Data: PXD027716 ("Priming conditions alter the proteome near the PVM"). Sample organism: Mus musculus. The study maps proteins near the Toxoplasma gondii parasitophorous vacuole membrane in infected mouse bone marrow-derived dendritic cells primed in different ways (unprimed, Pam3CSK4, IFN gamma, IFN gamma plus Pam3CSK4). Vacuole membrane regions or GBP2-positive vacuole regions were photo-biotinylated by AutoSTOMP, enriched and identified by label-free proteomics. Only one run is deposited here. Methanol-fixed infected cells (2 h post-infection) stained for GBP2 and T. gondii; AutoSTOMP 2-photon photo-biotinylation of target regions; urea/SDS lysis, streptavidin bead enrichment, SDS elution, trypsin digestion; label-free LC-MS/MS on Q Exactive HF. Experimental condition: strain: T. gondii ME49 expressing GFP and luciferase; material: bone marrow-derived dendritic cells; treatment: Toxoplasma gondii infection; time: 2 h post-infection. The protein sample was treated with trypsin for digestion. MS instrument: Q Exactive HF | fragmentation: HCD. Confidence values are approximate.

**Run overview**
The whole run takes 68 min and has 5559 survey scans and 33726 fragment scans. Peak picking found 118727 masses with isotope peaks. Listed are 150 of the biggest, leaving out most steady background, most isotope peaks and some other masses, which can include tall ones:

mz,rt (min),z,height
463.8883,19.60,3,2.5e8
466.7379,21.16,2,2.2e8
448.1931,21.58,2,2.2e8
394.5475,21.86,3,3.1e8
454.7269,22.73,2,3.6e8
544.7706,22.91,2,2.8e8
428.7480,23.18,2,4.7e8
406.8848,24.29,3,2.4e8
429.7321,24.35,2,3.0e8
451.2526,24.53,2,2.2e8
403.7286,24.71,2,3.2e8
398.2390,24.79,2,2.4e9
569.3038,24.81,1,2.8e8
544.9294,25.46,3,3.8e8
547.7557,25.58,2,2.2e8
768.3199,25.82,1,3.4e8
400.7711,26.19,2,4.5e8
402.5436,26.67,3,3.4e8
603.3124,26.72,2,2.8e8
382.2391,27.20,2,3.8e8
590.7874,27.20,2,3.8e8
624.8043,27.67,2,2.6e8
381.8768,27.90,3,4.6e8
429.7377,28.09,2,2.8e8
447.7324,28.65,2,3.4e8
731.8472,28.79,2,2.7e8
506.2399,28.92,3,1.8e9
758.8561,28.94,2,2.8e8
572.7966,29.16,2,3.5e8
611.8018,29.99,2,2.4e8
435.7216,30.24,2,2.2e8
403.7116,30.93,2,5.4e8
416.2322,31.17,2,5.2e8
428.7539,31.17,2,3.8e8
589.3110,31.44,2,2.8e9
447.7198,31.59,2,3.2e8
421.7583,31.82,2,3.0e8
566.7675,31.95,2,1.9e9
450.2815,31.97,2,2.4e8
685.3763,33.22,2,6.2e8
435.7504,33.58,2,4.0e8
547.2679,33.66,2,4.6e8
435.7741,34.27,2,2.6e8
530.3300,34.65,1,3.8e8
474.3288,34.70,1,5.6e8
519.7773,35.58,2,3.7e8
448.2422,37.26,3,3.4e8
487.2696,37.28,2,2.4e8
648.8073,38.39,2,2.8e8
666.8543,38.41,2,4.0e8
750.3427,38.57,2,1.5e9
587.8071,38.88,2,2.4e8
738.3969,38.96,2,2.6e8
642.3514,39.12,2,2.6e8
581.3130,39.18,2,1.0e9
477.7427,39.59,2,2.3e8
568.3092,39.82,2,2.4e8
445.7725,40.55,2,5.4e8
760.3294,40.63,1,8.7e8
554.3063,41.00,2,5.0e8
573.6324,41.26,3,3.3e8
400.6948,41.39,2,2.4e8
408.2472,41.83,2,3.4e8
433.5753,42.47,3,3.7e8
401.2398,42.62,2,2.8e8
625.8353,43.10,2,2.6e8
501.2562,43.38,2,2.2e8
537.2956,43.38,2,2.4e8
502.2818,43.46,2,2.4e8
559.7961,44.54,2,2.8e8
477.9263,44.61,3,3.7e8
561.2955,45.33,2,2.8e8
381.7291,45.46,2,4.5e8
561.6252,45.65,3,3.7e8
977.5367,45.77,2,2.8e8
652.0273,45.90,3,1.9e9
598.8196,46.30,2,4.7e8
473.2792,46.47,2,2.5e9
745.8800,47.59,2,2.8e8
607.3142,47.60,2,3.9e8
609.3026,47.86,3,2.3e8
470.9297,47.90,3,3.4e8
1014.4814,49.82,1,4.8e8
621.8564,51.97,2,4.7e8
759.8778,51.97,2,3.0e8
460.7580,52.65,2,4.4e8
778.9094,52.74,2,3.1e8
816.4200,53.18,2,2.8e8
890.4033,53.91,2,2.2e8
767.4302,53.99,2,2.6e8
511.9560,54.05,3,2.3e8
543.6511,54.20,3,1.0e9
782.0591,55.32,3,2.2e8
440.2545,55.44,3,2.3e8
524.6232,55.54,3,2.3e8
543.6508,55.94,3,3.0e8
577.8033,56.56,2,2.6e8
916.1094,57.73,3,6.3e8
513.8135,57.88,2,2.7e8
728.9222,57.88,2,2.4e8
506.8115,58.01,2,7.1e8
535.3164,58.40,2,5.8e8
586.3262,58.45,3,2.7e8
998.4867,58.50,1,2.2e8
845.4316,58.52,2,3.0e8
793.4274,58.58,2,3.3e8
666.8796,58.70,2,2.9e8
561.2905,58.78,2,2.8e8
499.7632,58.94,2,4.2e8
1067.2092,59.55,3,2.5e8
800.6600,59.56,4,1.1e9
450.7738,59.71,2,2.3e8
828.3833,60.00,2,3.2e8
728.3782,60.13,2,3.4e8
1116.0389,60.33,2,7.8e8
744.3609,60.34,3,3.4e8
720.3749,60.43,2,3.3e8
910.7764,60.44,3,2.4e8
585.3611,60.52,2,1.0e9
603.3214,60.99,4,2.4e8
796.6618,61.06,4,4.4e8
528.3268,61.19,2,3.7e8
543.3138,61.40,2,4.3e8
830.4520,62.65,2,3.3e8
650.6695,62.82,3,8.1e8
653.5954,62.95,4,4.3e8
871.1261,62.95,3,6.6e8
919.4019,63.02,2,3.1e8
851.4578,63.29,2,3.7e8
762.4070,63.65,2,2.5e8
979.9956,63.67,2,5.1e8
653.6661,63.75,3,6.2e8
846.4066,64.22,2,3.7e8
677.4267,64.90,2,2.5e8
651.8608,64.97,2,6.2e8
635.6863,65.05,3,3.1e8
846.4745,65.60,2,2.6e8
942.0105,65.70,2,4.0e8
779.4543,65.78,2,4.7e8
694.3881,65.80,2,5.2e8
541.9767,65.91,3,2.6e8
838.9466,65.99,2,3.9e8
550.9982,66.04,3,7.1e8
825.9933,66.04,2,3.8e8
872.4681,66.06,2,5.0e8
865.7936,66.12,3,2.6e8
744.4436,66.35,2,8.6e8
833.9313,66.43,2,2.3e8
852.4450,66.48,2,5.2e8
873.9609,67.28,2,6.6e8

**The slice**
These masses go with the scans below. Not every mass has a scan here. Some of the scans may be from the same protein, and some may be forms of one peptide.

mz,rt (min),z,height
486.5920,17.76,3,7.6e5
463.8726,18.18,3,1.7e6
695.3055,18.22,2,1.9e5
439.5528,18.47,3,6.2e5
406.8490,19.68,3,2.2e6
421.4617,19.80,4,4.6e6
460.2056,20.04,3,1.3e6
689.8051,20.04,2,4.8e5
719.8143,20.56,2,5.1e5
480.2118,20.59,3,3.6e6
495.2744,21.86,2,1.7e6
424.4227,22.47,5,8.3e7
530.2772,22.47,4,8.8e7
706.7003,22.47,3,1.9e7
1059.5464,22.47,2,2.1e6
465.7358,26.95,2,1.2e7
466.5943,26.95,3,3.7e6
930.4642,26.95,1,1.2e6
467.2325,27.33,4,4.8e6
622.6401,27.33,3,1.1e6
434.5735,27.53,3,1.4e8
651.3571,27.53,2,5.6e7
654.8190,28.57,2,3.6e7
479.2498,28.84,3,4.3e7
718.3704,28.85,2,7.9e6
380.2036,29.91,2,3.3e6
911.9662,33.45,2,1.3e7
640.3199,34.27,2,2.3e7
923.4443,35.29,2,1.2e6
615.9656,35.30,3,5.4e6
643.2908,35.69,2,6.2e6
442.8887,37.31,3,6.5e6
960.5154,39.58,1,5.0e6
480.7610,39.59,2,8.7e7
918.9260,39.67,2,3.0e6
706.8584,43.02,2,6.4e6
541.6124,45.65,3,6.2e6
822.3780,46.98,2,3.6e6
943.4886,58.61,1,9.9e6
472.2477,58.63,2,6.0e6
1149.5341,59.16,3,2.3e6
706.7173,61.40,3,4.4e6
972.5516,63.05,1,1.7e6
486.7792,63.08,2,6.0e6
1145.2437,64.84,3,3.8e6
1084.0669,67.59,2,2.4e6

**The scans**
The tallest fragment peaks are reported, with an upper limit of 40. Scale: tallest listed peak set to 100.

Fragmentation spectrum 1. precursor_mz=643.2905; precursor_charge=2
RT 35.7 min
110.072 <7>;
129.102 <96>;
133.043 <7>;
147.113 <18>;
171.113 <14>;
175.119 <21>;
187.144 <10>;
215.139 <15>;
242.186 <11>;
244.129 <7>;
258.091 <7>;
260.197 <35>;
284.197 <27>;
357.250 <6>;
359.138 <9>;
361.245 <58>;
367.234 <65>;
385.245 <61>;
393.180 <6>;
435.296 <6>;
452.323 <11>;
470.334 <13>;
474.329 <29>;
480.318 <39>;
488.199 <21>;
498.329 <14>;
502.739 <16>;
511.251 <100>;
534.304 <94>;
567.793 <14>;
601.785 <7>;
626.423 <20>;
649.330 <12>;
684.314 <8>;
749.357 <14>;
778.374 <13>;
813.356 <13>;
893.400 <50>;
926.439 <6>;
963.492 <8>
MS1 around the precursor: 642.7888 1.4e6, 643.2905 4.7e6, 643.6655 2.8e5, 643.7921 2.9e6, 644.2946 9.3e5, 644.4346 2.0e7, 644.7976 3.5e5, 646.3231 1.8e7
Ions assigned: 175.12 y1; 534.30 y4; 649.33 y5; 778.37 y6; 893.40 y7; 511.25 y8(2+); 567.79 y9(2+); 393.18 b3; 502.74 y8-NH3(2+); 488.20 internal KDED
Peptide: C[+47.9847]LKDEDPYVR (confidence 90%)
Protein: AP-2 complex subunit beta (Ap2b1, Q9DBG3) (or a close relative)

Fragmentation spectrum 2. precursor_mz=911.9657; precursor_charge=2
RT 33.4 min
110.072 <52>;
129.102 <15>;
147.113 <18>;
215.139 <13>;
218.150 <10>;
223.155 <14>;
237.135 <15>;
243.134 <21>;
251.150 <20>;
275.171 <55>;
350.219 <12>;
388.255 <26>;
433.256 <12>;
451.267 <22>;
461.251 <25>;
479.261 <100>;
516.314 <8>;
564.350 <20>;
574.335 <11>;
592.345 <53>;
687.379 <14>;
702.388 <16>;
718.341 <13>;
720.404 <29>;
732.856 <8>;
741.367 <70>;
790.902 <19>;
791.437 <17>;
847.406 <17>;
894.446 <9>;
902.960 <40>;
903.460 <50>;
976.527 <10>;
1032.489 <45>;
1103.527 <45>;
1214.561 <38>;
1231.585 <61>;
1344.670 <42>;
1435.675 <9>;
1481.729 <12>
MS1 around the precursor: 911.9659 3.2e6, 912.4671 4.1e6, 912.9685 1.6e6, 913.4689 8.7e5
Ions assigned: 147.11 y1; 218.15 y2; 275.17 y3; 388.26 y4; 516.31 y5; 687.38 y7; 847.41 y8; 1032.49 y10; 1103.53 y11; 1231.59 y12; 1344.67 y13; 1481.73 y14; 741.37 y14(2+); 790.90 y15(2+); 243.13 b2; 479.26 b4; 592.35 b5; 720.40 b6; 791.44 b7; 976.53 b9; 1435.68 b13; 718.34 b13(2+); 129.10 y1-H2O; 1214.56 y12-NH3; 732.86 y14-NH3(2+); 461.25 b4-H2O; 574.34 b5-H2O; 702.39 b6-H2O; 215.14 a2; 451.27 a4; 564.35 a5; 902.96 p-H2O(2+); 903.46 p-NH3(2+); 223.16 internal HI-CO; 237.14 internal VH; 251.15 internal HI; 350.22 internal IVH; 110.07 imm. H
Peptide: EIVHIQAGQC[+57.0215]GNQIGAK (confidence 50%) / EIVHLQAGQC[+57.0215]GNQIGAK (confidence 50%)
I/L variants: identical fragment masses.
Protein: Tubulin beta-5 chain (Tubb5, P99024) (or a close relative)

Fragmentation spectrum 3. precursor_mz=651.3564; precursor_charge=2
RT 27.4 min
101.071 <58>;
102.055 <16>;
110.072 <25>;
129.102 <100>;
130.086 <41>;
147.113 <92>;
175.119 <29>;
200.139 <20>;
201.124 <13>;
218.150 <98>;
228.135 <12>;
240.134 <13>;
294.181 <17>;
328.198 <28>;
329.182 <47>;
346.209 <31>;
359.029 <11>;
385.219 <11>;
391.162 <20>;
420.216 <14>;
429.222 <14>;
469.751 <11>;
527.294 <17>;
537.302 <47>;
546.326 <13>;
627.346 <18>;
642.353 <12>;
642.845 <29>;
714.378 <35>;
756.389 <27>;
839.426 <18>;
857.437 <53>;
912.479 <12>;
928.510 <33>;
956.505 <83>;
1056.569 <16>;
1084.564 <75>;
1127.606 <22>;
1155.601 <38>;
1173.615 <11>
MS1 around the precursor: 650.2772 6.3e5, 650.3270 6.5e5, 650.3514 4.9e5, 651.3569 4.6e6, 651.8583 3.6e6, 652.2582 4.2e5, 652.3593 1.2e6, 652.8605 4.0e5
Ions assigned: 147.11 y1; 218.15 y2; 346.21 y3; 546.33 y5; 537.30 y9(2+); 385.22 b3; 627.35 b5; 756.39 b6; 857.44 b7; 429.22 b7(2+); 956.51 b8; 1084.56 b9; 1155.60 b10; 129.10 y1-H2O; 130.09 y1-NH3; 200.14 y2-H2O; 328.20 y3-H2O; 329.18 y3-NH3; 1056.57 y9-NH3; 839.43 b7-H2O; 420.22 b7-H2O(2+); 469.75 b8-H2O(2+); 201.12 a2; 928.51 a8; 1127.61 a10; 642.35 p-H2O(2+); 642.85 p-NH3(2+); 228.14 internal VQ; 101.07 imm. Q; 102.06 imm. E
Peptide: LDRLEETVQAK (confidence 99%)
Protein: Coronin-1A (Coro1a, O89053)

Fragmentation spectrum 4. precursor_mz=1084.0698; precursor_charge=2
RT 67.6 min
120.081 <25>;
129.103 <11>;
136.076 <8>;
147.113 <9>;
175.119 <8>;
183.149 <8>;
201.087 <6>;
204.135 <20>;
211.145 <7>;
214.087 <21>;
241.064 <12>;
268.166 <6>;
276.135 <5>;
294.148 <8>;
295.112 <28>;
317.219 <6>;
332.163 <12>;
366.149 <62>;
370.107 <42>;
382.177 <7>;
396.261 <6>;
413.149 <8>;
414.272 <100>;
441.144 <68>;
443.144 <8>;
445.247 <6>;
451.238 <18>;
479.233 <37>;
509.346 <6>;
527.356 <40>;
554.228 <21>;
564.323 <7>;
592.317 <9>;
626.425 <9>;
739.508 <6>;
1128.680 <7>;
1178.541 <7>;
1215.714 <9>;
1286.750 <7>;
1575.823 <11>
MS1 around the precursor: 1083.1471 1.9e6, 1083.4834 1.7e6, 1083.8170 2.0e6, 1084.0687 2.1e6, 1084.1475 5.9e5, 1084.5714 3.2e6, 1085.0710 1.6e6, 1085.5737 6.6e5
Ions assigned: 147.11 y1; 204.14 y2; 317.22 y3; 414.27 y4; 527.36 y5; 626.43 y6; 739.51 y7; 1128.68 y12; 1215.71 y13; 1286.75 y14; 1575.82 y16; 295.11 b2; 366.15 b3; 479.23 b4; 592.32 b5; 129.10 y1-H2O; 396.26 y4-H2O; 451.24 a4; 564.32 a5; 183.15 internal LP-CO; 201.09 internal EA; 211.15 internal LP; 268.17 internal PLG; 276.14 internal GAF; 332.16 internal M[+15.9949]AL; 445.25 internal M[+15.9949]ALI; 120.08 imm. F
Peptide: FM[+15.9949]ALIC[+57.0215]EASGGGAFLVLPLGK (confidence 99%)
Protein: Coronin-1A (Coro1a, O89053)

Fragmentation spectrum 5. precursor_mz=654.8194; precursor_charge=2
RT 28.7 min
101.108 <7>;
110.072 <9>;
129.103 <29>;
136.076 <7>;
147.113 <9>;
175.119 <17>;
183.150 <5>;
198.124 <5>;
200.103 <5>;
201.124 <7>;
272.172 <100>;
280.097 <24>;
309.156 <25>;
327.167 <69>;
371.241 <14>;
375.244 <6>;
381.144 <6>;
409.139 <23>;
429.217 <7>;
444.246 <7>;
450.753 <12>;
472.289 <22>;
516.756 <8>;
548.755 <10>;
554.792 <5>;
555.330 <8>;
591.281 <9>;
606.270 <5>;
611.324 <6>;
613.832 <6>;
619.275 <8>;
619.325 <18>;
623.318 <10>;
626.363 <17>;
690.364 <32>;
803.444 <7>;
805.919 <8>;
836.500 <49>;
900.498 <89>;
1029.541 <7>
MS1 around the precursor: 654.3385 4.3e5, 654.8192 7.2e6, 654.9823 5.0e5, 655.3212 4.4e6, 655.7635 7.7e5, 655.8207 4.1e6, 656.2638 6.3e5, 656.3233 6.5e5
Ions assigned: 175.12 y1; 272.17 y2; 371.24 y3; 472.29 y4; 619.33 y5; 690.36 y6; 803.44 y7; 900.50 y8; 450.75 y8(2+); 1029.54 y9; 280.10 b2; 409.14 b3; 619.28 b5; 555.33 y5-CH4SO; 626.36 y6-CH4SO; 836.50 y8-CH4SO; 101.11 a1; 381.14 a3; 591.28 a5; 201.12 internal TV; 429.22 internal PIAM[+15.9949]
Peptide: KC[+47.9847]EPIAM[+15.9949]TVPR (confidence 90%)
Protein: Coronin-1A (Coro1a, O89053)

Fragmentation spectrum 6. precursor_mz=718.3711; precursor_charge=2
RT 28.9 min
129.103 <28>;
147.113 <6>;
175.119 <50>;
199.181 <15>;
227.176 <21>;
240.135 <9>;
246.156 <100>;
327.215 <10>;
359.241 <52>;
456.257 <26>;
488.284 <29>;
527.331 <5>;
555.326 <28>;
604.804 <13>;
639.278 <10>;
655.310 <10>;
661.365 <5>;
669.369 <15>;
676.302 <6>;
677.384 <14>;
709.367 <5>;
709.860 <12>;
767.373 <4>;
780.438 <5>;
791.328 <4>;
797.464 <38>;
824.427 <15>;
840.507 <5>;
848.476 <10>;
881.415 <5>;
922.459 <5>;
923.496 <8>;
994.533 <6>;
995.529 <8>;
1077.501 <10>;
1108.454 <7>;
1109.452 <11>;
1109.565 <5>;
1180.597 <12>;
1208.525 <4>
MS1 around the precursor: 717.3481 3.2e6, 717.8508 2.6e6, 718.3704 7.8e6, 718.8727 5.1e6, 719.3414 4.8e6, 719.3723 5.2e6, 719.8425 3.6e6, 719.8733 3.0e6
Ions assigned: 175.12 y1; 246.16 y2; 359.24 y3; 488.28 y4; 639.28 y5; 767.37 y6; 881.42 y7; 327.22 b3; 456.26 b4; 555.33 b5; 669.37 b6; 797.46 b7; 1077.50 b9; 780.44 b7-NH3; 527.33 a5; 709.37 p-H2O(2+); 709.86 p-NH3(2+)
Peptide: RGLEVNKC[+47.9847]EIAR (confidence 90%)
Protein: Coronin-1A (Coro1a, O89053)

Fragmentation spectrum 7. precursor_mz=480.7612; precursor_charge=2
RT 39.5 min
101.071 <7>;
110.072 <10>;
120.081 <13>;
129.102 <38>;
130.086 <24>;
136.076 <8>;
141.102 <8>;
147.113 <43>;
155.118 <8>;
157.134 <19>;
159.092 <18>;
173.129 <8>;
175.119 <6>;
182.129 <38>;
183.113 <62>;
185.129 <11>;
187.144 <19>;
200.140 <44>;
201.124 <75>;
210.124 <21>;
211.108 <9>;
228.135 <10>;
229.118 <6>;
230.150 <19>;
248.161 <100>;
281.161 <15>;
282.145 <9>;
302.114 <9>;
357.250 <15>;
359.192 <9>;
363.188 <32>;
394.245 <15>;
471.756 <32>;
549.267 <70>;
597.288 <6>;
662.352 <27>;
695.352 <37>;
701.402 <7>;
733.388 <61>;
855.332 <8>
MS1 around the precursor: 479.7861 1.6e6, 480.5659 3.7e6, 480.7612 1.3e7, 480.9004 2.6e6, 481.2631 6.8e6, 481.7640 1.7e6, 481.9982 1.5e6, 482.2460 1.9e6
Ions assigned: 147.11 y1; 248.16 y2; 363.19 y3; 549.27 y4; 662.35 y5; 733.39 y6; 228.14 b2; 129.10 y1-H2O; 130.09 y1-NH3; 230.15 y2-H2O; 210.12 b2-H2O; 211.11 b2-NH3; 281.16 b3-H2O; 282.15 b3-NH3; 394.25 b4-H2O; 695.35 b6-H2O; 101.07 a1; 200.14 a2; 471.76 p-H2O(2+); 157.13 internal AL-CO; 185.13 internal AL; 302.11 internal WD; 159.09 imm. W
Peptide: QVALWDTK (confidence 99%)
Protein: Coronin-1A (Coro1a, O89053)

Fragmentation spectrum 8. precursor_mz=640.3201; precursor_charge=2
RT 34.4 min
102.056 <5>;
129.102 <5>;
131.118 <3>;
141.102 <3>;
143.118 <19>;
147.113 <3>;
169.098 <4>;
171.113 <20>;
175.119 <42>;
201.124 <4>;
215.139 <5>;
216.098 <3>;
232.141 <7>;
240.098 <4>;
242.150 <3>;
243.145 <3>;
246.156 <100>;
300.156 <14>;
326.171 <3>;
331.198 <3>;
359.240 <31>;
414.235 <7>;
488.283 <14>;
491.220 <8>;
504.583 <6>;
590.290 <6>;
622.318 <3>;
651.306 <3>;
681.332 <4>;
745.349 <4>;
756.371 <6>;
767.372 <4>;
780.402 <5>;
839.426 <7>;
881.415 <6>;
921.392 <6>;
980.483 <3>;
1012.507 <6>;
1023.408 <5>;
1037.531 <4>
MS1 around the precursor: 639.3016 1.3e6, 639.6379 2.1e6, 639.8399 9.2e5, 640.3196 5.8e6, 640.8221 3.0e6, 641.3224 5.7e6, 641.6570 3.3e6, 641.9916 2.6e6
Compared with scan 6, this peptide measures about 156.10 Da lighter. Shared peaks include that scan's y1, y2, y3, y4, y6 and y7. Moved by the same mass: that scan's b3 to 171.11 (b2 here), b4 to 300.16 (b3 here), b9 to 921.39 (b8 here).
Ions assigned: 175.12 y1; 246.16 y2; 359.24 y3; 488.28 y4; 767.37 y6; 881.42 y7; 980.48 y8; 171.11 b2; 300.16 b3; 921.39 b8; 143.12 a2; 243.15 internal NK; 102.06 imm. E
Peptide: GLEVNKC[+47.9847]EIAR (confidence 90%)
Protein: Coronin-1A (Coro1a, O89053)

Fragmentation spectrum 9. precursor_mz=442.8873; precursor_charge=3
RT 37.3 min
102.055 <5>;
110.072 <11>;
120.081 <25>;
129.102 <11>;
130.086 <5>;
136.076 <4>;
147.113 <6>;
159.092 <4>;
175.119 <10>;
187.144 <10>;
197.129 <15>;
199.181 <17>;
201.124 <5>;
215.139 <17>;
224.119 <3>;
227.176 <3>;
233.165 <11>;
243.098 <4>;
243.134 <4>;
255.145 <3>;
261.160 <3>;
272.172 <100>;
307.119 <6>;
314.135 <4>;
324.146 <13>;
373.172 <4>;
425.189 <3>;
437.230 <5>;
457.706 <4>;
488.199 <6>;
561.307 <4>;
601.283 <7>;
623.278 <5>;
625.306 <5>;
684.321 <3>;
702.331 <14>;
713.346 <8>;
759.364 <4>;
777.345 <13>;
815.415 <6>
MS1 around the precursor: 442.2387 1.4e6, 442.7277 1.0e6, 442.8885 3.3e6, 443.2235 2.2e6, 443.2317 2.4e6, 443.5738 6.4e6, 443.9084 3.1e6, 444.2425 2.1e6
Ions assigned: 147.11 y1; 777.35 y7; 457.71 y8(2+); 227.18 b2; 129.10 y1-H2O; 130.09 y1-NH3; 713.35 y7-CH4SO; 199.18 a2; 110.07 imm. H; 159.09 imm. W
Peptide: LLWHPVM[+15.9949]N[+0.9840]GDK (confidence 50%)
Protein: Myoferlin (Myof, Q69ZN7), if the peptide is right

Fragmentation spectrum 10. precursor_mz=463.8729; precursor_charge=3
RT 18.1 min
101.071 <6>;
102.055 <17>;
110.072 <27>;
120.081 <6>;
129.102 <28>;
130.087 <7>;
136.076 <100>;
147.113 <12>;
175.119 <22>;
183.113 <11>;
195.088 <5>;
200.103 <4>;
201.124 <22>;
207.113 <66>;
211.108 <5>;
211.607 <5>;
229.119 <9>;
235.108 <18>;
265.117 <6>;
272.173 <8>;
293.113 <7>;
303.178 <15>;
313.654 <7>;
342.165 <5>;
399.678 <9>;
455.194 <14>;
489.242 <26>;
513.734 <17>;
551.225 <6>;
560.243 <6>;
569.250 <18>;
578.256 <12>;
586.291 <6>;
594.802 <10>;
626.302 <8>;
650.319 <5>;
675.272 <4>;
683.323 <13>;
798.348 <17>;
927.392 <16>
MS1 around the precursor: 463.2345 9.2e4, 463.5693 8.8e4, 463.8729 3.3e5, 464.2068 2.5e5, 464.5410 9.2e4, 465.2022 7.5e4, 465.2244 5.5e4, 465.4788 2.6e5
Ions assigned: 175.12 y1; 303.18 y2; 489.24 y4; 626.30 y5; 313.65 y5(2+); 683.32 y6; 342.17 y6(2+); 798.35 y7; 399.68 y7(2+); 927.39 y8; 513.73 y9(2+); 578.26 y10(2+); 235.11 b2; 455.19 y8-H2O(2+); 569.25 y10-H2O(2+); 207.11 a2; 195.09 internal GH; 201.12 internal EV-CO; 211.11 internal EV-H2O; 229.12 internal EV; 265.12 internal YE-CO; 293.11 internal YE; 101.07 imm. Q; 102.06 imm. E; 110.07 imm. H; 136.08 imm. Y
Peptide: AYEVEDGHGEQR (confidence 99%)
Protein: Adenylate cyclase type 7 (Adcy7, P51829)

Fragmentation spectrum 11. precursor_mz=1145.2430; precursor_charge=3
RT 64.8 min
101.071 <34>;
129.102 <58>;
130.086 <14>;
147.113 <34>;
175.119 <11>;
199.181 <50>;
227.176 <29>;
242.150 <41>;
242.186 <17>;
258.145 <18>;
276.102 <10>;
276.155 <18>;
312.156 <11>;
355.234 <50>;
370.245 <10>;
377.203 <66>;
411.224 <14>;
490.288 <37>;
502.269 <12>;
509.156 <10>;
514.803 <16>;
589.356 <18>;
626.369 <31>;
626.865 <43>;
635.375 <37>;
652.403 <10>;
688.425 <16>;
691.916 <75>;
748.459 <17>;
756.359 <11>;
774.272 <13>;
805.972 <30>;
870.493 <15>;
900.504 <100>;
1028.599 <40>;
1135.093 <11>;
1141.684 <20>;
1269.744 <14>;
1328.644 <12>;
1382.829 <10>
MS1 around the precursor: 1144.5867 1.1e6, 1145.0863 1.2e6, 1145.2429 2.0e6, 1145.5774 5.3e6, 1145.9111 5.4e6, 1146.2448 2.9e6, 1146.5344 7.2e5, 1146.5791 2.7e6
Ions assigned: no assignments
Peptide: no reliable match

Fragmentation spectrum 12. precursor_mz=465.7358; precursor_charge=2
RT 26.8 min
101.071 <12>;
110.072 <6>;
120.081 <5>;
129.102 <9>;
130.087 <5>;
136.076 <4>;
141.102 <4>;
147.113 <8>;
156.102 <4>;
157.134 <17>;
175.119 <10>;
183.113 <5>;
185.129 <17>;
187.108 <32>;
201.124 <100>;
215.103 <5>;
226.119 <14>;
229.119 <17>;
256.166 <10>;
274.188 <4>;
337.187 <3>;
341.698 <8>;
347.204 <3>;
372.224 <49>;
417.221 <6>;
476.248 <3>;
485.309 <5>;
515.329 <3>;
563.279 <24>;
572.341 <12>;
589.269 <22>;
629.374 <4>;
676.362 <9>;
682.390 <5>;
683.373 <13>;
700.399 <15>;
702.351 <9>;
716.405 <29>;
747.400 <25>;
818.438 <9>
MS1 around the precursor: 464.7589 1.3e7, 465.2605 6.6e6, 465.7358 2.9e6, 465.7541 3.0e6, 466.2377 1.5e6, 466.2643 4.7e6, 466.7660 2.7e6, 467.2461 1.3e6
Ions assigned: 175.12 y1; 417.22 y3; 589.27 y5; 702.35 y6; 229.12 b2; 201.12 a2; 101.07 imm. Q
Peptide: DLIGDQNR (confidence 98%)
Protein: Myoferlin (Myof, Q69ZN7)
Further peaks fit a co-eluting peptide: LAAISEATR (2+), giving 185.13 b2; 256.17 b3; 347.20 y3; 476.25 y4; 563.28 y5; 676.36 y6; 747.40 y7; 818.44 y8

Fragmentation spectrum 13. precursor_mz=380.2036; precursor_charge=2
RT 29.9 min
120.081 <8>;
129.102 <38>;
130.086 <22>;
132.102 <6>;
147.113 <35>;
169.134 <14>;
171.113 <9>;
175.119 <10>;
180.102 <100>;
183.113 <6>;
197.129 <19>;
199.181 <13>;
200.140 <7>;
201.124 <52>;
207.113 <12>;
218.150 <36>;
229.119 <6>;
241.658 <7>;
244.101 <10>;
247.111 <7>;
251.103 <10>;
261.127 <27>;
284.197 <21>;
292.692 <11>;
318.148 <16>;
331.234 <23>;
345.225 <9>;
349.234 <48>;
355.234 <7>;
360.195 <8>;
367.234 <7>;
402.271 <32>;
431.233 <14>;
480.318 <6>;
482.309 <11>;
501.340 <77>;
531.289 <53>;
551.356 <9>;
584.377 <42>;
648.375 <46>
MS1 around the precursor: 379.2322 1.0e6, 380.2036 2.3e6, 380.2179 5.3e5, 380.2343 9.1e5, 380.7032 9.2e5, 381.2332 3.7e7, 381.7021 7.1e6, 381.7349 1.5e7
Ions assigned: 175.12 y1; 345.23 y3; 531.29 y5; 229.12 b2; 201.12 a2
Peptide: DLGEIGR (confidence 35%)
Protein: Dual specificity mitogen-activated protein kinase kinase 4 (Map2k4, P47809), if the peptide is right

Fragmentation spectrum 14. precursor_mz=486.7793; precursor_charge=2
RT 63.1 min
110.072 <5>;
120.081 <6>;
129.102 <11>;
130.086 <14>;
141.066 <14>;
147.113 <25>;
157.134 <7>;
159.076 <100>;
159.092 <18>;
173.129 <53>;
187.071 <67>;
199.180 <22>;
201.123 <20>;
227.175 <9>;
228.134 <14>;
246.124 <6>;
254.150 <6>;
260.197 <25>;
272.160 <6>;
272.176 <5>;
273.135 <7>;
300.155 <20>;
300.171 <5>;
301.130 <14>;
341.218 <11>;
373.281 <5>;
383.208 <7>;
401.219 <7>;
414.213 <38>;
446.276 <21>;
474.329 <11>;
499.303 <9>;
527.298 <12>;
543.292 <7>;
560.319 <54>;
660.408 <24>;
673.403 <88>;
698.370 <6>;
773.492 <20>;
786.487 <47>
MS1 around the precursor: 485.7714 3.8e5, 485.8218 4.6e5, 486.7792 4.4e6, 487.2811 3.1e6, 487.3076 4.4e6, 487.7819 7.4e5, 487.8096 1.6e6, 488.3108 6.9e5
Ions assigned: 147.11 y1; 260.20 y2; 446.28 y3; 560.32 y4; 673.40 y5; 786.49 y6; 187.07 b2; 300.16 b3; 129.10 y1-H2O; 130.09 y1-NH3; 543.29 y4-NH3; 159.08 a2; 272.16 a3; 199.18 internal LL-CO; 227.18 internal LL; 228.13 internal LN; 272.18 internal WL-CO; 273.14 internal NW-CO; 300.17 internal WL; 301.13 internal NW; 341.22 internal LLN; 414.21 internal LNW; 527.30 internal LLNW; 159.09 imm. W
Peptide: DALLNWLK (confidence 99%)
Protein: Phosphatidylinositol 4,5-bisphosphate 3-kinase catalytic subunit delta isoform (Pik3cd, O35904) (or a close relative)
Further peaks fit a co-eluting peptide: SLIWTLLK (2+), giving 201.12 b2; 373.28 y3; 474.33 y4; 660.41 y5; 773.49 y6

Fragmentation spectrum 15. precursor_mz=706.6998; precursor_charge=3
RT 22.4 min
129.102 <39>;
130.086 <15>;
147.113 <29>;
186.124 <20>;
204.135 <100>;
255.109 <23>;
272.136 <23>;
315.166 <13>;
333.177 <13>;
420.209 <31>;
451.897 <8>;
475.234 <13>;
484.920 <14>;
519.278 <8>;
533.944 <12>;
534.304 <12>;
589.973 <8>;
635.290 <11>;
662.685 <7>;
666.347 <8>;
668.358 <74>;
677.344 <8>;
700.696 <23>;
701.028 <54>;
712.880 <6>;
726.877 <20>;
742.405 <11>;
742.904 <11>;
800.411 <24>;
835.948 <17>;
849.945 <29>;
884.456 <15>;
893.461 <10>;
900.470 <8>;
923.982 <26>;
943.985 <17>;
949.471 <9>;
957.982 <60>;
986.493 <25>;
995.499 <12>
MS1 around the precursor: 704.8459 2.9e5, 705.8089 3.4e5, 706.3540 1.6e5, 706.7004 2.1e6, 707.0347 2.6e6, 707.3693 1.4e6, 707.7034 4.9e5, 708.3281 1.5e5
Ions assigned: 147.11 y1; 204.14 y2; 333.18 y3; 420.21 y4; 519.28 y5; 666.35 y6; 742.41 y14(2+); 923.98 y17(2+); 668.36 y18(3+); 272.14 b2; 635.29 b5; 475.23 b8(2+); 677.34 b12(2+); 726.88 b13(2+); 800.41 b14(2+); 849.95 b15(2+); 893.46 b16(2+); 957.98 b17(2+); 986.49 b18(2+); 129.10 y1-H2O; 130.09 y1-NH3; 186.12 y2-H2O; 315.17 y3-H2O; 255.11 b2-NH3; 884.46 b16-H2O(2+); 700.70 p-H2O(3+); 701.03 p-NH3(3+); 742.90 y14(2+)+i
Peptide: DRPHEGTRPVHAVFVSEGK (confidence 99%)
Protein: Coronin-1A (Coro1a, O89053)

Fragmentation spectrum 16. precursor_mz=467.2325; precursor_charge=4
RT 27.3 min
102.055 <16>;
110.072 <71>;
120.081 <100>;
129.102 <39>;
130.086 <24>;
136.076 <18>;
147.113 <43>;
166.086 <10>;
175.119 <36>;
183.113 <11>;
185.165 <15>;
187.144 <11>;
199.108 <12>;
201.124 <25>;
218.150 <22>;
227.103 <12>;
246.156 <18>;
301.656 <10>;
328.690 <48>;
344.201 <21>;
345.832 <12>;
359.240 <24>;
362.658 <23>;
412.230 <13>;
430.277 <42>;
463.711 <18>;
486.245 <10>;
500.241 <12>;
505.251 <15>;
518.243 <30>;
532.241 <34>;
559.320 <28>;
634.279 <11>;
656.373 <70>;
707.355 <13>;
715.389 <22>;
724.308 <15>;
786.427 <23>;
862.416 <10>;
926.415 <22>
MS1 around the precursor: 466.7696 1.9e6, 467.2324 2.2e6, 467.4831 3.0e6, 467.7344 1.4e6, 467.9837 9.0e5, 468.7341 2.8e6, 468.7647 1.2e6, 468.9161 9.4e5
Ions assigned: 175.12 y1; 246.16 y2; 359.24 y3; 430.28 y4; 559.32 y5; 656.37 y6; 328.69 y6(2+); 926.42 b7; 463.71 b7(2+); 532.24 b8(2+); 862.42 b7-CH4SO; 199.11 internal PE-CO; 227.10 internal PE; 102.06 imm. E; 110.07 imm. H; 120.08 imm. F
Peptide: M[+15.9949]RHEVQEHFPEALAR (confidence 99%)
Protein: Phosphatidylinositol 4,5-bisphosphate 3-kinase catalytic subunit delta isoform (Pik3cd, O35904)

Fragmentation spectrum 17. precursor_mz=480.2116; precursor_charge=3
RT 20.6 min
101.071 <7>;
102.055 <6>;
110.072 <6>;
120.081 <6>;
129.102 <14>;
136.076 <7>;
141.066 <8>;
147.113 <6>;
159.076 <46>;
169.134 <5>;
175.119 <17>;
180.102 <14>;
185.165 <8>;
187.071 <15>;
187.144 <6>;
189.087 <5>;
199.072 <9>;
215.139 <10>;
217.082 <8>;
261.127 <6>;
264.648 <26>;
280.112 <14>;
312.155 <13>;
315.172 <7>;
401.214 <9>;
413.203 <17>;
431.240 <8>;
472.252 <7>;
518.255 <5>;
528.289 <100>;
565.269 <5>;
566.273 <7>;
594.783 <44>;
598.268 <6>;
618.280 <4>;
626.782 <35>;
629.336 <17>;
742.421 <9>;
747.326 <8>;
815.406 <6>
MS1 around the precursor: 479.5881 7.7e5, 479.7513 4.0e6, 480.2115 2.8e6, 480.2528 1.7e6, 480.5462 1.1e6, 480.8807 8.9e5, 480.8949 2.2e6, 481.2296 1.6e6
Ions assigned: 175.12 y1; 401.21 y3; 472.25 y4; 518.26 y8(2+); 598.27 y9(2+); 626.78 y10(2+); 187.07 b2; 815.41 y7-CH4SO; 566.27 y9-CH4SO(2+); 594.78 y10-CH4SO(2+); 159.08 a2; 102.06 imm. E; 136.08 imm. Y
Peptide: DAGC[+57.0215]RPYM[+15.9949]APER (confidence 99%)
Protein: Dual specificity mitogen-activated protein kinase kinase 4 (Map2k4, P47809)

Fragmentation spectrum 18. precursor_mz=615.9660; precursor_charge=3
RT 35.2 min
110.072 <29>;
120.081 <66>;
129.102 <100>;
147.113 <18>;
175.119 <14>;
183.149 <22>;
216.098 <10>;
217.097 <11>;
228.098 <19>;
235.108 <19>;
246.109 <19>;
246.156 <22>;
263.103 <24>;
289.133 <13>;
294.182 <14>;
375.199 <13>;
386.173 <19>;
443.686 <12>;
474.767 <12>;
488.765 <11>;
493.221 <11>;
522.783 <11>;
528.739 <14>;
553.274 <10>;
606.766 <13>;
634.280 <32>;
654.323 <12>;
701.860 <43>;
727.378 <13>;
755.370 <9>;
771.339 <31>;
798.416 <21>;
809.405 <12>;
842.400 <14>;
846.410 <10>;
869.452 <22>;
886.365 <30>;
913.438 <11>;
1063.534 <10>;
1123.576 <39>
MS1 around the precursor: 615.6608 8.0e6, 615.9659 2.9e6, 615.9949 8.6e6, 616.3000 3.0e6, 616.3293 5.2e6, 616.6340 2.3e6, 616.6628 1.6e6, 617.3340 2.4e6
Ions assigned: 175.12 y1; 553.27 y4; 654.32 y5; 755.37 y6; 842.40 y7; 913.44 y8; 1123.58 y10; 263.10 b2; 235.11 a2; 120.08 imm. F
Peptide: FDATC[+57.0215]KPLASTTQYSR (confidence 99%)
Protein: Myoferlin (Myof, Q69ZN7)

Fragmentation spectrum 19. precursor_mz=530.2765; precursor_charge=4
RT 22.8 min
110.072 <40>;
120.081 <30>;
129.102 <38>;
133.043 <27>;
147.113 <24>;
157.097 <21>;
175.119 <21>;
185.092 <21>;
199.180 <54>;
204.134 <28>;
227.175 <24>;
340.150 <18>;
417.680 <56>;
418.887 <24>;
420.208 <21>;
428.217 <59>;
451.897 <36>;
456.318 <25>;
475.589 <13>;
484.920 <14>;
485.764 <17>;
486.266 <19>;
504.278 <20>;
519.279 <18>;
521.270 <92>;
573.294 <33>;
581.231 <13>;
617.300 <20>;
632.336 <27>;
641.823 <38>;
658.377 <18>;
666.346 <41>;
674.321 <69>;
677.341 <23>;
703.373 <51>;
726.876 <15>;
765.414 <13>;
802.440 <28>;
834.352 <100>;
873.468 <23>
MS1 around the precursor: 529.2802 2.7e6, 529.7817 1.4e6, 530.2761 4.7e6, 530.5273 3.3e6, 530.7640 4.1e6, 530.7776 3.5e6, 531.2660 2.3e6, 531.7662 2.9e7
Same neutral mass as scan 15, in a different charge state and at about the same time. Shared peaks include that scan's b12(2+), b13(2+), y1, y2, y4, y5 and y6.
Ions assigned: 147.11 y1; 204.13 y2; 420.21 y4; 519.28 y5; 666.35 y6; 765.41 y7; 573.29 b10(2+); 641.82 b11(2+); 428.22 b11(3+); 677.34 b12(2+); 451.90 b12(3+); 726.88 b13(2+); 484.92 b13(3+); 129.10 y1-H2O; 110.07 imm. H; 120.08 imm. F
Peptide: DRPHEGTRPVHAVFVSEGK (confidence 90%)
Protein: Coronin-1A (Coro1a, O89053)

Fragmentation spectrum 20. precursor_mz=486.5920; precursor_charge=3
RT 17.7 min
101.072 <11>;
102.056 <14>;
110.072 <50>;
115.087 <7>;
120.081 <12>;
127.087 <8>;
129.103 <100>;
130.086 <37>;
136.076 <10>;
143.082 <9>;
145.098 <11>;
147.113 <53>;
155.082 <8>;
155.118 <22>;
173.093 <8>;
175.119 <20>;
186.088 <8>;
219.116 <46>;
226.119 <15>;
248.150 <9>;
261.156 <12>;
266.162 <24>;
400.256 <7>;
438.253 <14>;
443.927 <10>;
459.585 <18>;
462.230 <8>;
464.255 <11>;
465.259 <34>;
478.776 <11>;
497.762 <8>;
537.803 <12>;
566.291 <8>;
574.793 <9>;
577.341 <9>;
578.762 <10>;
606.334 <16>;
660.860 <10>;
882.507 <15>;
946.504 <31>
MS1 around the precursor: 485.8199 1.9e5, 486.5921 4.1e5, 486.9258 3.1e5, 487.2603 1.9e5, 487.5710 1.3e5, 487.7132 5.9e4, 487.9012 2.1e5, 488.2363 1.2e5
Ions assigned: 147.11 y1; 464.26 y4; 577.34 y5; 946.50 y9; 537.80 y10(2+); 606.33 y11(2+); 497.76 b9(2+); 129.10 y1-H2O; 130.09 y1-NH3; 400.26 y4-CH4SO; 882.51 y9-CH4SO; 219.12 a2; 465.26 p-CH4SO(3+); 101.07 imm. Q; 110.07 imm. H
Peptide: M[+15.9949]VHKPSGQIM[+15.9949]AVK (confidence 99%)
Protein: Dual specificity mitogen-activated protein kinase kinase 4 (Map2k4, P47809)

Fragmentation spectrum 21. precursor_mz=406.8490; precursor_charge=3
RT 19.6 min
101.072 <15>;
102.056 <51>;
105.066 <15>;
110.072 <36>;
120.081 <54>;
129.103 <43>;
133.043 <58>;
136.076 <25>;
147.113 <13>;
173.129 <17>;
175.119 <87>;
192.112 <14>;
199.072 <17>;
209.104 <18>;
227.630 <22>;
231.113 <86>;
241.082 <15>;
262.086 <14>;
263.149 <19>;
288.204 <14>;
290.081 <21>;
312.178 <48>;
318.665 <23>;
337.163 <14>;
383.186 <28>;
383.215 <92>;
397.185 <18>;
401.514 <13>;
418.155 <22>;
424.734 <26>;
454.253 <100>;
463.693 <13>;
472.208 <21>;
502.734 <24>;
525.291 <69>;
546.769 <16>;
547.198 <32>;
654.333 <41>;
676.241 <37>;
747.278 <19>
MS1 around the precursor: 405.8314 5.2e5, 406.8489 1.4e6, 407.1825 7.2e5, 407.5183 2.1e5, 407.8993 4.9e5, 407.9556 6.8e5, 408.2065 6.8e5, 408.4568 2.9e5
Ions assigned: 175.12 y1; 312.18 y2; 383.22 y3; 192.11 y3(2+); 454.25 y4; 227.63 y4(2+); 525.29 y5; 263.15 y5(2+); 654.33 y6; 472.21 y8(2+); 318.67 y6-H2O(2+); 383.19 y7-H2O(2+); 463.69 y8-NH3(2+); 418.16 b3-H2O; 547.20 b4-H2O; 676.24 b5-H2O; 747.28 b6-H2O; 101.07 a1; 209.10 internal AH; 262.09 internal C[+57.0215]E-CO; 290.08 internal C[+57.0215]E; 102.06 imm. E; 110.07 imm. H; 120.08 imm. F; 133.04 imm. C(cam)
Peptide: QFC[+57.0215]EEAAAHR (confidence 99%)
Protein: Phosphatidylinositol 4,5-bisphosphate 3-kinase catalytic subunit delta isoform (Pik3cd, O35904)

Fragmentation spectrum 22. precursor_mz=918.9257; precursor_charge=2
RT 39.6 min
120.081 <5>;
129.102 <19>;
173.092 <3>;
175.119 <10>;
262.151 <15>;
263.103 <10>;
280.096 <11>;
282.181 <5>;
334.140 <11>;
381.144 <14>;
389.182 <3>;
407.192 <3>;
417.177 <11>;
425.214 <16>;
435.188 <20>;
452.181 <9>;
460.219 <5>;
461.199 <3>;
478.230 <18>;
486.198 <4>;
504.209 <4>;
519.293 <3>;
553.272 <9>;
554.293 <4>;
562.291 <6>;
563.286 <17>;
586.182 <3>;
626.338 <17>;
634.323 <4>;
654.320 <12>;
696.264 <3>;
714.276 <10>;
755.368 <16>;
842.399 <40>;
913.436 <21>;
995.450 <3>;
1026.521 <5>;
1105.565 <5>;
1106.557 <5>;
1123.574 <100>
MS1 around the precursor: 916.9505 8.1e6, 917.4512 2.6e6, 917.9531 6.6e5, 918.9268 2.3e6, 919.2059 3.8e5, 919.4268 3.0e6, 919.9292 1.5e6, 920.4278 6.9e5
Against scan 18, this peptide measures about 9.04 Da lighter. The peaks in common include that scan's b2, y1, y4, y5, y6, y7, y8 and y10.
Ions assigned: 175.12 y1; 262.15 y2; 425.21 y3; 553.27 y4; 654.32 y5; 755.37 y6; 842.40 y7; 913.44 y8; 1026.52 y9; 1123.57 y10; 562.29 y10(2+); 626.34 y11(2+); 263.10 b2; 334.14 b3; 435.19 b4; 586.18 b5; 714.28 b6; 995.45 b9; 1105.57 y10-H2O; 1106.56 y10-NH3; 417.18 b4-H2O; 696.26 b6-H2O; 407.19 a4; 173.09 internal AT; 280.10 internal C[+47.9847]K; 282.18 internal PLA; 381.14 internal TC[+47.9847]K; 452.18 internal ATC[+47.9847]K; 120.08 imm. F
Peptide: FDATC[+47.9847]KPLASTTQYSR (confidence 90%)
Protein: Myoferlin (Myof, Q69ZN7)

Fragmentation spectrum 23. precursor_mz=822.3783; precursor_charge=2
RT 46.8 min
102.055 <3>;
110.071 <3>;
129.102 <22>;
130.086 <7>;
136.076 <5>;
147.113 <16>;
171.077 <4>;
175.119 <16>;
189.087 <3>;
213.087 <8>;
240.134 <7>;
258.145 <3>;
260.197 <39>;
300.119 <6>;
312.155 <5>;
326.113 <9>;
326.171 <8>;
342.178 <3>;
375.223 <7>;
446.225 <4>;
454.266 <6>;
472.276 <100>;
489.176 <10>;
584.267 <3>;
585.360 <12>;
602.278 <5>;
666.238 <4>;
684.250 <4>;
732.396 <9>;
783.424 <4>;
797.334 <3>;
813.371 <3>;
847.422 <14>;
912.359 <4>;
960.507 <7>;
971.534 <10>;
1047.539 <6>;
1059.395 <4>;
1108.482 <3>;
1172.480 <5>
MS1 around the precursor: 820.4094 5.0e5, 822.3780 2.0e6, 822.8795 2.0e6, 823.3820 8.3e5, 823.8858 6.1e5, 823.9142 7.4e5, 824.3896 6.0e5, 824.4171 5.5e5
Ions assigned: 147.11 y1; 260.20 y2; 375.22 y3; 472.28 y4; 585.36 y5; 732.40 y6; 847.42 y7; 960.51 y8; 1047.54 y9; 189.09 b2; 446.23 b4; 684.25 b6; 797.33 b7; 912.36 b8; 1059.40 b9; 1172.48 b10; 129.10 y1-H2O; 130.09 y1-NH3; 454.27 y4-H2O; 783.42 y7-CH4SO; 171.08 b2-H2O; 300.12 b3-H2O; 666.24 b6-H2O; 1108.48 b10-CH4SO; 813.37 p-H2O(2+); 213.09 internal PD; 240.13 internal EK-H2O; 258.15 internal EK; 326.17 internal IPD; 102.06 imm. E
Peptide: TSEKC[+47.9847]SLDM[+15.9949]IPDLK (confidence 90%)
Protein: Myoferlin (Myof, Q69ZN7)

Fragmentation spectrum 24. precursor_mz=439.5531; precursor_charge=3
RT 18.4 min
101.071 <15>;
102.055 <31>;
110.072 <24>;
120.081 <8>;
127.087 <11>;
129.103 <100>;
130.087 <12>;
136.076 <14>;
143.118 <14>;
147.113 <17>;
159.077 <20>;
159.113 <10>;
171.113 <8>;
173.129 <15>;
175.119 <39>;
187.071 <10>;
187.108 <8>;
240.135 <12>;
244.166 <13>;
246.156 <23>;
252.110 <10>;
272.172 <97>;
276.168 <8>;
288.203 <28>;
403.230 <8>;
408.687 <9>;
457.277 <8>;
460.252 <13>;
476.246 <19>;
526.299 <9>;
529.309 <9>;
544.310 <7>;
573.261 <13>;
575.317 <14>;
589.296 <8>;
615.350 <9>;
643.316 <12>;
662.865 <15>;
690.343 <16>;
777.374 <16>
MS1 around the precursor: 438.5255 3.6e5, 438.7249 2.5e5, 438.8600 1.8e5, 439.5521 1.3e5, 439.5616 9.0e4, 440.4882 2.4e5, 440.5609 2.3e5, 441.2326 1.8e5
Ions assigned: 175.12 y1; 272.17 y2; 573.26 y5; 457.28 b5; 544.31 b6; 615.35 b7; 526.30 b6-H2O; 102.06 imm. E
Peptide: KATGVSAEDADPR (confidence 99%)
Protein: Oxidation resistance protein 1 (Oxr1, Q4KMM3)
Further peaks fit a co-eluting peptide: VSTEVDAR (2+), giving 187.11 b2; 246.16 y2; 460.25 y4; 589.30 y5; 690.34 y6; 777.37 y7

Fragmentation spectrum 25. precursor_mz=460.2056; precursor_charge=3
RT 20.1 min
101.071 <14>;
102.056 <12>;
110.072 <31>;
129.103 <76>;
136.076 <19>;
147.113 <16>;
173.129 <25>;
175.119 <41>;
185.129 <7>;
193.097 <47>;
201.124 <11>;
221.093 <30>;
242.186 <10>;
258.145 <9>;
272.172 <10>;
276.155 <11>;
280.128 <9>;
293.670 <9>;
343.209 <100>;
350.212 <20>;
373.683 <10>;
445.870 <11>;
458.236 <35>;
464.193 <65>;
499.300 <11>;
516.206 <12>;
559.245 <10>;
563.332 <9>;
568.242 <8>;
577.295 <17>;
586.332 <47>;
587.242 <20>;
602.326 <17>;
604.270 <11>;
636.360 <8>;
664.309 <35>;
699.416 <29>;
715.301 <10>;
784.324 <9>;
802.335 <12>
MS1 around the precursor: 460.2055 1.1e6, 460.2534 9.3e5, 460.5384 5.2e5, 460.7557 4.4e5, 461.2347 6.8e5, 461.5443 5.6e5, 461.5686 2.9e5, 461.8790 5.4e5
Ions assigned: 175.12 y1; 464.19 y3; 664.31 y5; 516.21 b4; 587.24 b5; 715.30 b6; 802.34 b7; 784.32 b7-H2O; 559.25 a5; 101.07 imm. Q; 102.06 imm. E
Peptide: DDREAQSIC[+57.0215]ER (confidence 99%)
Protein: AP-2 complex subunit beta (Ap2b1, Q9DBG3) (or a close relative)
Further peaks fit a co-eluting peptide: GYLKDPAR (2+), giving 221.09 b2; 343.21 y3; 458.24 y4; 577.30 b5; 586.33 y5; 699.42 y6

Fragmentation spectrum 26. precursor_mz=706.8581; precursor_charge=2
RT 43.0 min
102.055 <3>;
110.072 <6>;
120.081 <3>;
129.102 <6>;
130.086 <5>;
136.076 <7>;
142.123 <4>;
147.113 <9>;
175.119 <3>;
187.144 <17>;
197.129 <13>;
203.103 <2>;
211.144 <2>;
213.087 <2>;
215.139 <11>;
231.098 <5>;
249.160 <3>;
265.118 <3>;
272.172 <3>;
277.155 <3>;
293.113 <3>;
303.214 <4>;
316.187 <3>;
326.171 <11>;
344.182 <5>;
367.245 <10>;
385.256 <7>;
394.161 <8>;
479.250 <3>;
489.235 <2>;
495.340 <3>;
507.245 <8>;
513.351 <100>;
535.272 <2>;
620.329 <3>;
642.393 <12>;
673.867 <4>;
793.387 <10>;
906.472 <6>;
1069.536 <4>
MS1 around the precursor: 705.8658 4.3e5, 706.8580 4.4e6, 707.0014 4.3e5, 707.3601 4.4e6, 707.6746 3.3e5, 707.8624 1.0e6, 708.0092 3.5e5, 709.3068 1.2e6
Ions assigned: 147.11 y1; 303.21 y2; 513.35 y4; 642.39 y5; 793.39 y6; 906.47 y7; 1069.54 y8; 535.27 y8(2+); 215.14 b2; 344.18 b3; 507.25 b4; 620.33 b5; 129.10 y1-H2O; 130.09 y1-NH3; 495.34 y4-H2O; 197.13 b2-H2O; 326.17 b3-H2O; 489.24 b4-H2O; 187.14 a2; 316.19 a3; 479.25 a4; 203.10 internal TE-CO; 211.14 internal PL; 213.09 internal TE-H2O; 231.10 internal TE; 249.16 internal YL-CO; 265.12 internal EY-CO; 277.16 internal YL; 293.11 internal EY; 367.25 internal PLR; 394.16 internal TEY; 102.06 imm. E; 136.08 imm. Y
Peptide: ITEYLC[+47.9847]EPLRK (confidence 90%)
Protein: AP-2 complex subunit beta (Ap2b1, Q9DBG3) (or a close relative)

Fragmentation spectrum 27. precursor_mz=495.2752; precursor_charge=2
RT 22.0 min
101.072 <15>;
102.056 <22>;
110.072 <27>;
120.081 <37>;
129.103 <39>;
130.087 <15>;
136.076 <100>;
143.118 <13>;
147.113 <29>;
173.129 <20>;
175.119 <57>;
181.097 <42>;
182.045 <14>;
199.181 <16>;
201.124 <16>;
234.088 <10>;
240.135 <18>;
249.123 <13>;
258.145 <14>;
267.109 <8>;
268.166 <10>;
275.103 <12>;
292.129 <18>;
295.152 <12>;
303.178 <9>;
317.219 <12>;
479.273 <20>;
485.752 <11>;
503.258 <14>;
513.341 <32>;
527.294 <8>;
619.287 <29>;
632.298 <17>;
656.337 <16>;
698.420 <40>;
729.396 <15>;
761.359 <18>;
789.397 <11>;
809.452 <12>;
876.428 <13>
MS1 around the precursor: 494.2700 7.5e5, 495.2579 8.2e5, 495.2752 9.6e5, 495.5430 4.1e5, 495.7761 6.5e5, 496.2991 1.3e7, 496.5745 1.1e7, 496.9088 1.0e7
Ions assigned: 147.11 y1; 317.22 y3; 513.34 y5; 698.42 y7; 292.13 b2; 129.10 y1-H2O; 130.09 y1-NH3; 809.45 y8-NH3; 275.10 b2-NH3; 268.17 internal PVA; 101.07 imm. Q; 136.08 imm. Y
Peptide: YQGQPVAVK (confidence 99%)
Protein: Leucine-rich repeat serine/threonine-protein kinase 1 (Lrrk1, Q3UHC2)

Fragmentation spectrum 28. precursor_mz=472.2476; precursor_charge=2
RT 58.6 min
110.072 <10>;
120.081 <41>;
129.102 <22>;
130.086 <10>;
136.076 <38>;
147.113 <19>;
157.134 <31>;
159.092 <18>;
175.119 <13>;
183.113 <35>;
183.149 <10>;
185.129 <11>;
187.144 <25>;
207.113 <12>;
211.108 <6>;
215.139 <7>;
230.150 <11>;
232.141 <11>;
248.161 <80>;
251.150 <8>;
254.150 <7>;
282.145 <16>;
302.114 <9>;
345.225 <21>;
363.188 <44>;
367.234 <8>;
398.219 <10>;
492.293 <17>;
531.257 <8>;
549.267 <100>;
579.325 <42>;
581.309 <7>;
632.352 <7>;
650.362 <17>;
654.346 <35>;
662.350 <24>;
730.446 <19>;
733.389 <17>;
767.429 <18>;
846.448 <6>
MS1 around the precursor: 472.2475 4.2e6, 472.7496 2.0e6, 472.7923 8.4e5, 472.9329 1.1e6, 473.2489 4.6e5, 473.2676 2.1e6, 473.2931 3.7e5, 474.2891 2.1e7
Against scan 7, this peptide measures about 17.03 Da lighter. The peaks in common include scan 7's y1, y2, y3, y4, y5 and y6. Shifted by that mass: that scan's b2 to 211.11.
Ions assigned: 147.11 y1; 248.16 y2; 363.19 y3; 549.27 y4; 662.35 y5; 733.39 y6; 211.11 b2; 282.15 b3; 581.31 b5; 129.10 y1-H2O; 130.09 y1-NH3; 230.15 y2-H2O; 531.26 y4-H2O; 183.11 a2; 254.15 a3; 157.13 internal AL-CO; 185.13 internal AL; 302.11 internal WD; 159.09 imm. W
Peptide: [-17.0265]-QVALWDTK (confidence 99%)
Protein: Coronin-1A (Coro1a, O89053)
Further peaks fit a co-eluting peptide: KPELGELASFLGR (3+), giving 175.12 y1; 232.14 y2; 345.23 y3; 492.29 y4; 579.33 y5; 650.36 y6; 654.35 b6; 767.43 b7

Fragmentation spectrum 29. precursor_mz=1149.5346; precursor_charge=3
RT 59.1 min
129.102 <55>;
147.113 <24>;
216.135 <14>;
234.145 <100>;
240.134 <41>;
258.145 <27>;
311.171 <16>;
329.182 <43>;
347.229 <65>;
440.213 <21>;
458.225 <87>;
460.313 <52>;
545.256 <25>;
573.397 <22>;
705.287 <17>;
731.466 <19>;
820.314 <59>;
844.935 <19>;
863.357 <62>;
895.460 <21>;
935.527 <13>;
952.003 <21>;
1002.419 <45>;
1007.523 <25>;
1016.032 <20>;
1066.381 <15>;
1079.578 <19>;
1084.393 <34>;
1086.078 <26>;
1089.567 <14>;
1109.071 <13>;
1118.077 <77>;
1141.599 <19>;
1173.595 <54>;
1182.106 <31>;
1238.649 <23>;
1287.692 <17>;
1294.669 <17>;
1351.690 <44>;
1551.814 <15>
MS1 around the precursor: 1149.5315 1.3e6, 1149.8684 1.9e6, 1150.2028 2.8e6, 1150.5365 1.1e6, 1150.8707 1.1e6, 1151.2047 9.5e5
Ions assigned: 147.11 y1; 234.15 y2; 347.23 y3; 460.31 y4; 573.40 y5; 731.47 y7; 935.53 y9; 1079.58 y11; 1294.67 y14; 1351.69 y15; 1551.81 y17; 844.94 y18(2+); 895.46 y19(2+); 952.00 y20(2+); 1016.03 y21(2+); 1089.57 y22(2+); 1118.08 y23(2+); 1182.11 y24(2+); 1238.65 y25(2+); 258.15 b2; 329.18 b3; 458.23 b4; 545.26 b5; 705.29 b6; 820.31 b7; 1084.39 b9; 129.10 y1-H2O; 216.14 y2-H2O; 1287.69 y15-CH4SO; 1007.52 y21-NH3(2+); 1086.08 y23-CH4SO(2+); 1109.07 y23-H2O(2+); 1173.60 y24-NH3(2+); 240.13 b2-H2O; 311.17 b3-H2O; 440.21 b4-H2O; 1066.38 b9-H2O
Peptide: KEAESC[+57.0215]DC[+47.9847]LQGFQLTHSLGGGTGSGM[+15.9949]GTLLISK (confidence 60%) / EKAESC[+57.0215]DC[+47.9847]LQGFQLTHSLGGGTGSGM[+15.9949]GTLLISK (confidence 30%)
Two adjacent residues could be the other way round.
Protein: Tubulin beta-5 chain (Tubb5, P99024) (or a close relative), if the peptide is right

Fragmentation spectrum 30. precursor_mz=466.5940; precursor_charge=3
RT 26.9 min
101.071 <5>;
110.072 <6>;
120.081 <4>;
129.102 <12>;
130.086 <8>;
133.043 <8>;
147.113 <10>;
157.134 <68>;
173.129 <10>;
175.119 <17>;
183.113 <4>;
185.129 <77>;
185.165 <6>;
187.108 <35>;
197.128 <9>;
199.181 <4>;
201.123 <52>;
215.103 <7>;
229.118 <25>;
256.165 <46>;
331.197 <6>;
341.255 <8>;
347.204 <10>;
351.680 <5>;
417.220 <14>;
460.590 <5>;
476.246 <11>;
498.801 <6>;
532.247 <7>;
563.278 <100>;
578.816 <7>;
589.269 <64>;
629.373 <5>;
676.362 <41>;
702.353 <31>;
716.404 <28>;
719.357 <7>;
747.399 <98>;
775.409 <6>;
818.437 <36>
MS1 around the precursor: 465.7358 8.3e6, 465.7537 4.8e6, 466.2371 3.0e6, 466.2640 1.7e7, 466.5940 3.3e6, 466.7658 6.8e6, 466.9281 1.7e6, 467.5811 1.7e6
Ions assigned: 147.11 y1; 173.13 y3(2+); 498.80 y9(2+); 578.82 y10(2+); 129.10 y1-H2O; 130.09 y1-NH3; 101.07 a1; 460.59 p-H2O(3+); 133.04 imm. C(cam)
Peptide: QLC[+57.0215]GNNIRPVVK (confidence 90%)
Protein: Myoferlin (Myof, Q69ZN7)
Further peaks fit a co-eluting peptide: LAAISEATR (2+), giving 175.12 y1; 185.13 b2; 256.17 b3; 347.20 y3; 476.25 y4; 563.28 y5; 676.36 y6; 747.40 y7; 818.44 y8

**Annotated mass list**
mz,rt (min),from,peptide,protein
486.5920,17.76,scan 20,M[+15.9949]VHKPSGQIM[+15.9949]AVK,Map2k4
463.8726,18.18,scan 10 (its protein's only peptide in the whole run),AYEVEDGHGEQR,Adcy7 (rests on one peptide)
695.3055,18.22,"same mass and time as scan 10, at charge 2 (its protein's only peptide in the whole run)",AYEVEDGHGEQR,Adcy7 (rests on one peptide)
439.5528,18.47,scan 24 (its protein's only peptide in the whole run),KATGVSAEDADPR,Oxr1 (rests on one peptide)
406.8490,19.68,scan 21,QFC[+57.0215]EEAAAHR,Pik3cd
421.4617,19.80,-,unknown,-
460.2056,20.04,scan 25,DDREAQSIC[+57.0215]ER,Ap2b1 (or a close relative)
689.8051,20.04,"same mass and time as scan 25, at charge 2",DDREAQSIC[+57.0215]ER,Ap2b1 (or a close relative)
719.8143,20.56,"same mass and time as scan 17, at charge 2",DAGC[+57.0215]RPYM[+15.9949]APER,Map2k4
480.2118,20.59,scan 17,DAGC[+57.0215]RPYM[+15.9949]APER,Map2k4
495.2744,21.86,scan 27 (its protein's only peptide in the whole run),YQGQPVAVK,Lrrk1 (rests on one peptide)
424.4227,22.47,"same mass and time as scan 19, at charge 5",DRPHEGTRPVHAVFVSEGK,Coro1a
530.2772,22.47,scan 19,DRPHEGTRPVHAVFVSEGK,Coro1a
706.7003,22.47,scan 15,DRPHEGTRPVHAVFVSEGK,Coro1a
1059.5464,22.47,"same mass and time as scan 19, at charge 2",DRPHEGTRPVHAVFVSEGK,Coro1a
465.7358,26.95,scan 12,DLIGDQNR,Myof
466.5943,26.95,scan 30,QLC[+57.0215]GNNIRPVVK,Myof
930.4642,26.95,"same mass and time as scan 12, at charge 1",DLIGDQNR,Myof
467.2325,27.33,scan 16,M[+15.9949]RHEVQEHFPEALAR,Pik3cd
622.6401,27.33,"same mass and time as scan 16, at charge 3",M[+15.9949]RHEVQEHFPEALAR,Pik3cd
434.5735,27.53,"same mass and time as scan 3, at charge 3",LDRLEETVQAK,Coro1a
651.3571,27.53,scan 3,LDRLEETVQAK,Coro1a
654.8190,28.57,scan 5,KC[+47.9847]EPIAM[+15.9949]TVPR,Coro1a
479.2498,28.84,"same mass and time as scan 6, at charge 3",RGLEVNKC[+47.9847]EIAR,Coro1a
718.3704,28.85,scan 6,RGLEVNKC[+47.9847]EIAR,Coro1a
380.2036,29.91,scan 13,DLGEIGR (only a guess),"Map2k4, if the peptide is right"
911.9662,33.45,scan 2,EIVHIQAGQC[+57.0215]GNQIGAK (I or L uncertain),Tubb5 (or a close relative)
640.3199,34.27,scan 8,GLEVNKC[+47.9847]EIAR,Coro1a
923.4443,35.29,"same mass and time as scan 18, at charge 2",FDATC[+57.0215]KPLASTTQYSR,Myof
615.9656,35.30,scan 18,FDATC[+57.0215]KPLASTTQYSR,Myof
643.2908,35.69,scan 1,C[+47.9847]LKDEDPYVR,Ap2b1 (or a close relative)
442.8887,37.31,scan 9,LLWHPVM[+15.9949]N[+0.9840]GDK (only a guess),"Myof, if the peptide is right"
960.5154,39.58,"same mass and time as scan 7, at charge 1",QVALWDTK,Coro1a
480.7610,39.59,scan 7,QVALWDTK,Coro1a
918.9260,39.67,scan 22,FDATC[+47.9847]KPLASTTQYSR,Myof
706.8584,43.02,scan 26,ITEYLC[+47.9847]EPLRK,Ap2b1 (or a close relative)
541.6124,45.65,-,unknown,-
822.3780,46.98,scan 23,TSEKC[+47.9847]SLDM[+15.9949]IPDLK,Myof
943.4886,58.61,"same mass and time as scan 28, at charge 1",[-17.0265]-QVALWDTK,Coro1a
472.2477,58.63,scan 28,[-17.0265]-QVALWDTK,Coro1a
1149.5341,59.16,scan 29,KEAESC[+57.0215]DC[+47.9847]LQGFQLTHSLGGGTGSGM[+15.9949]GTLLISK (uncertain),"Tubb5 (or a close relative), if the peptide is right"
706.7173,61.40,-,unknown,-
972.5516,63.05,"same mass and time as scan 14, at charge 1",DALLNWLK,Pik3cd (or a close relative)
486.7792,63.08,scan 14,DALLNWLK,Pik3cd (or a close relative)
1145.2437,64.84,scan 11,unknown,-
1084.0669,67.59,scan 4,FM[+15.9949]ALIC[+57.0215]EASGGGAFLVLPLGK,Coro1a

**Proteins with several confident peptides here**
- Scans 1, 25 and 26: 3 peptides of AP-2 complex subunit beta (Ap2b1, Q9DBG3). These scans cover residues 118-138 and 233-243 of its 937 residues. Each could also come from a close relative.
- Scans 3, 4, 5, 6, 7, 8, 15, 19 and 28: 7 peptides of Coronin-1A (Coro1a, O89053). These scans cover residues 46-66, 215-233, 246-253, 325-336, 344-354 and 451-461 of its 461 residues.
- Scans 12, 18, 22, 23 and 30: 4 peptides of Myoferlin (Myof, Q69ZN7). These scans cover residues 90-97, 210-221, 593-608 and 1902-1915 of its 2048 residues. Scan 9 may belong here too.
- Scans 14, 16 and 21: 3 peptides of Phosphatidylinositol 4,5-bisphosphate 3-kinase catalytic subunit delta isoform (Pik3cd, O35904). These scans cover residues 145-154, 533-547 and 852-859 of its 1043 residues. 1 of the peptides could also come from a close relative.
- Scans 17 and 20: 2 peptides of Dual specificity mitogen-activated protein kinase kinase 4 (Map2k4, P47809). These scans cover residues 117-129 and 261-272 of its 397 residues. Scan 13 may belong here too.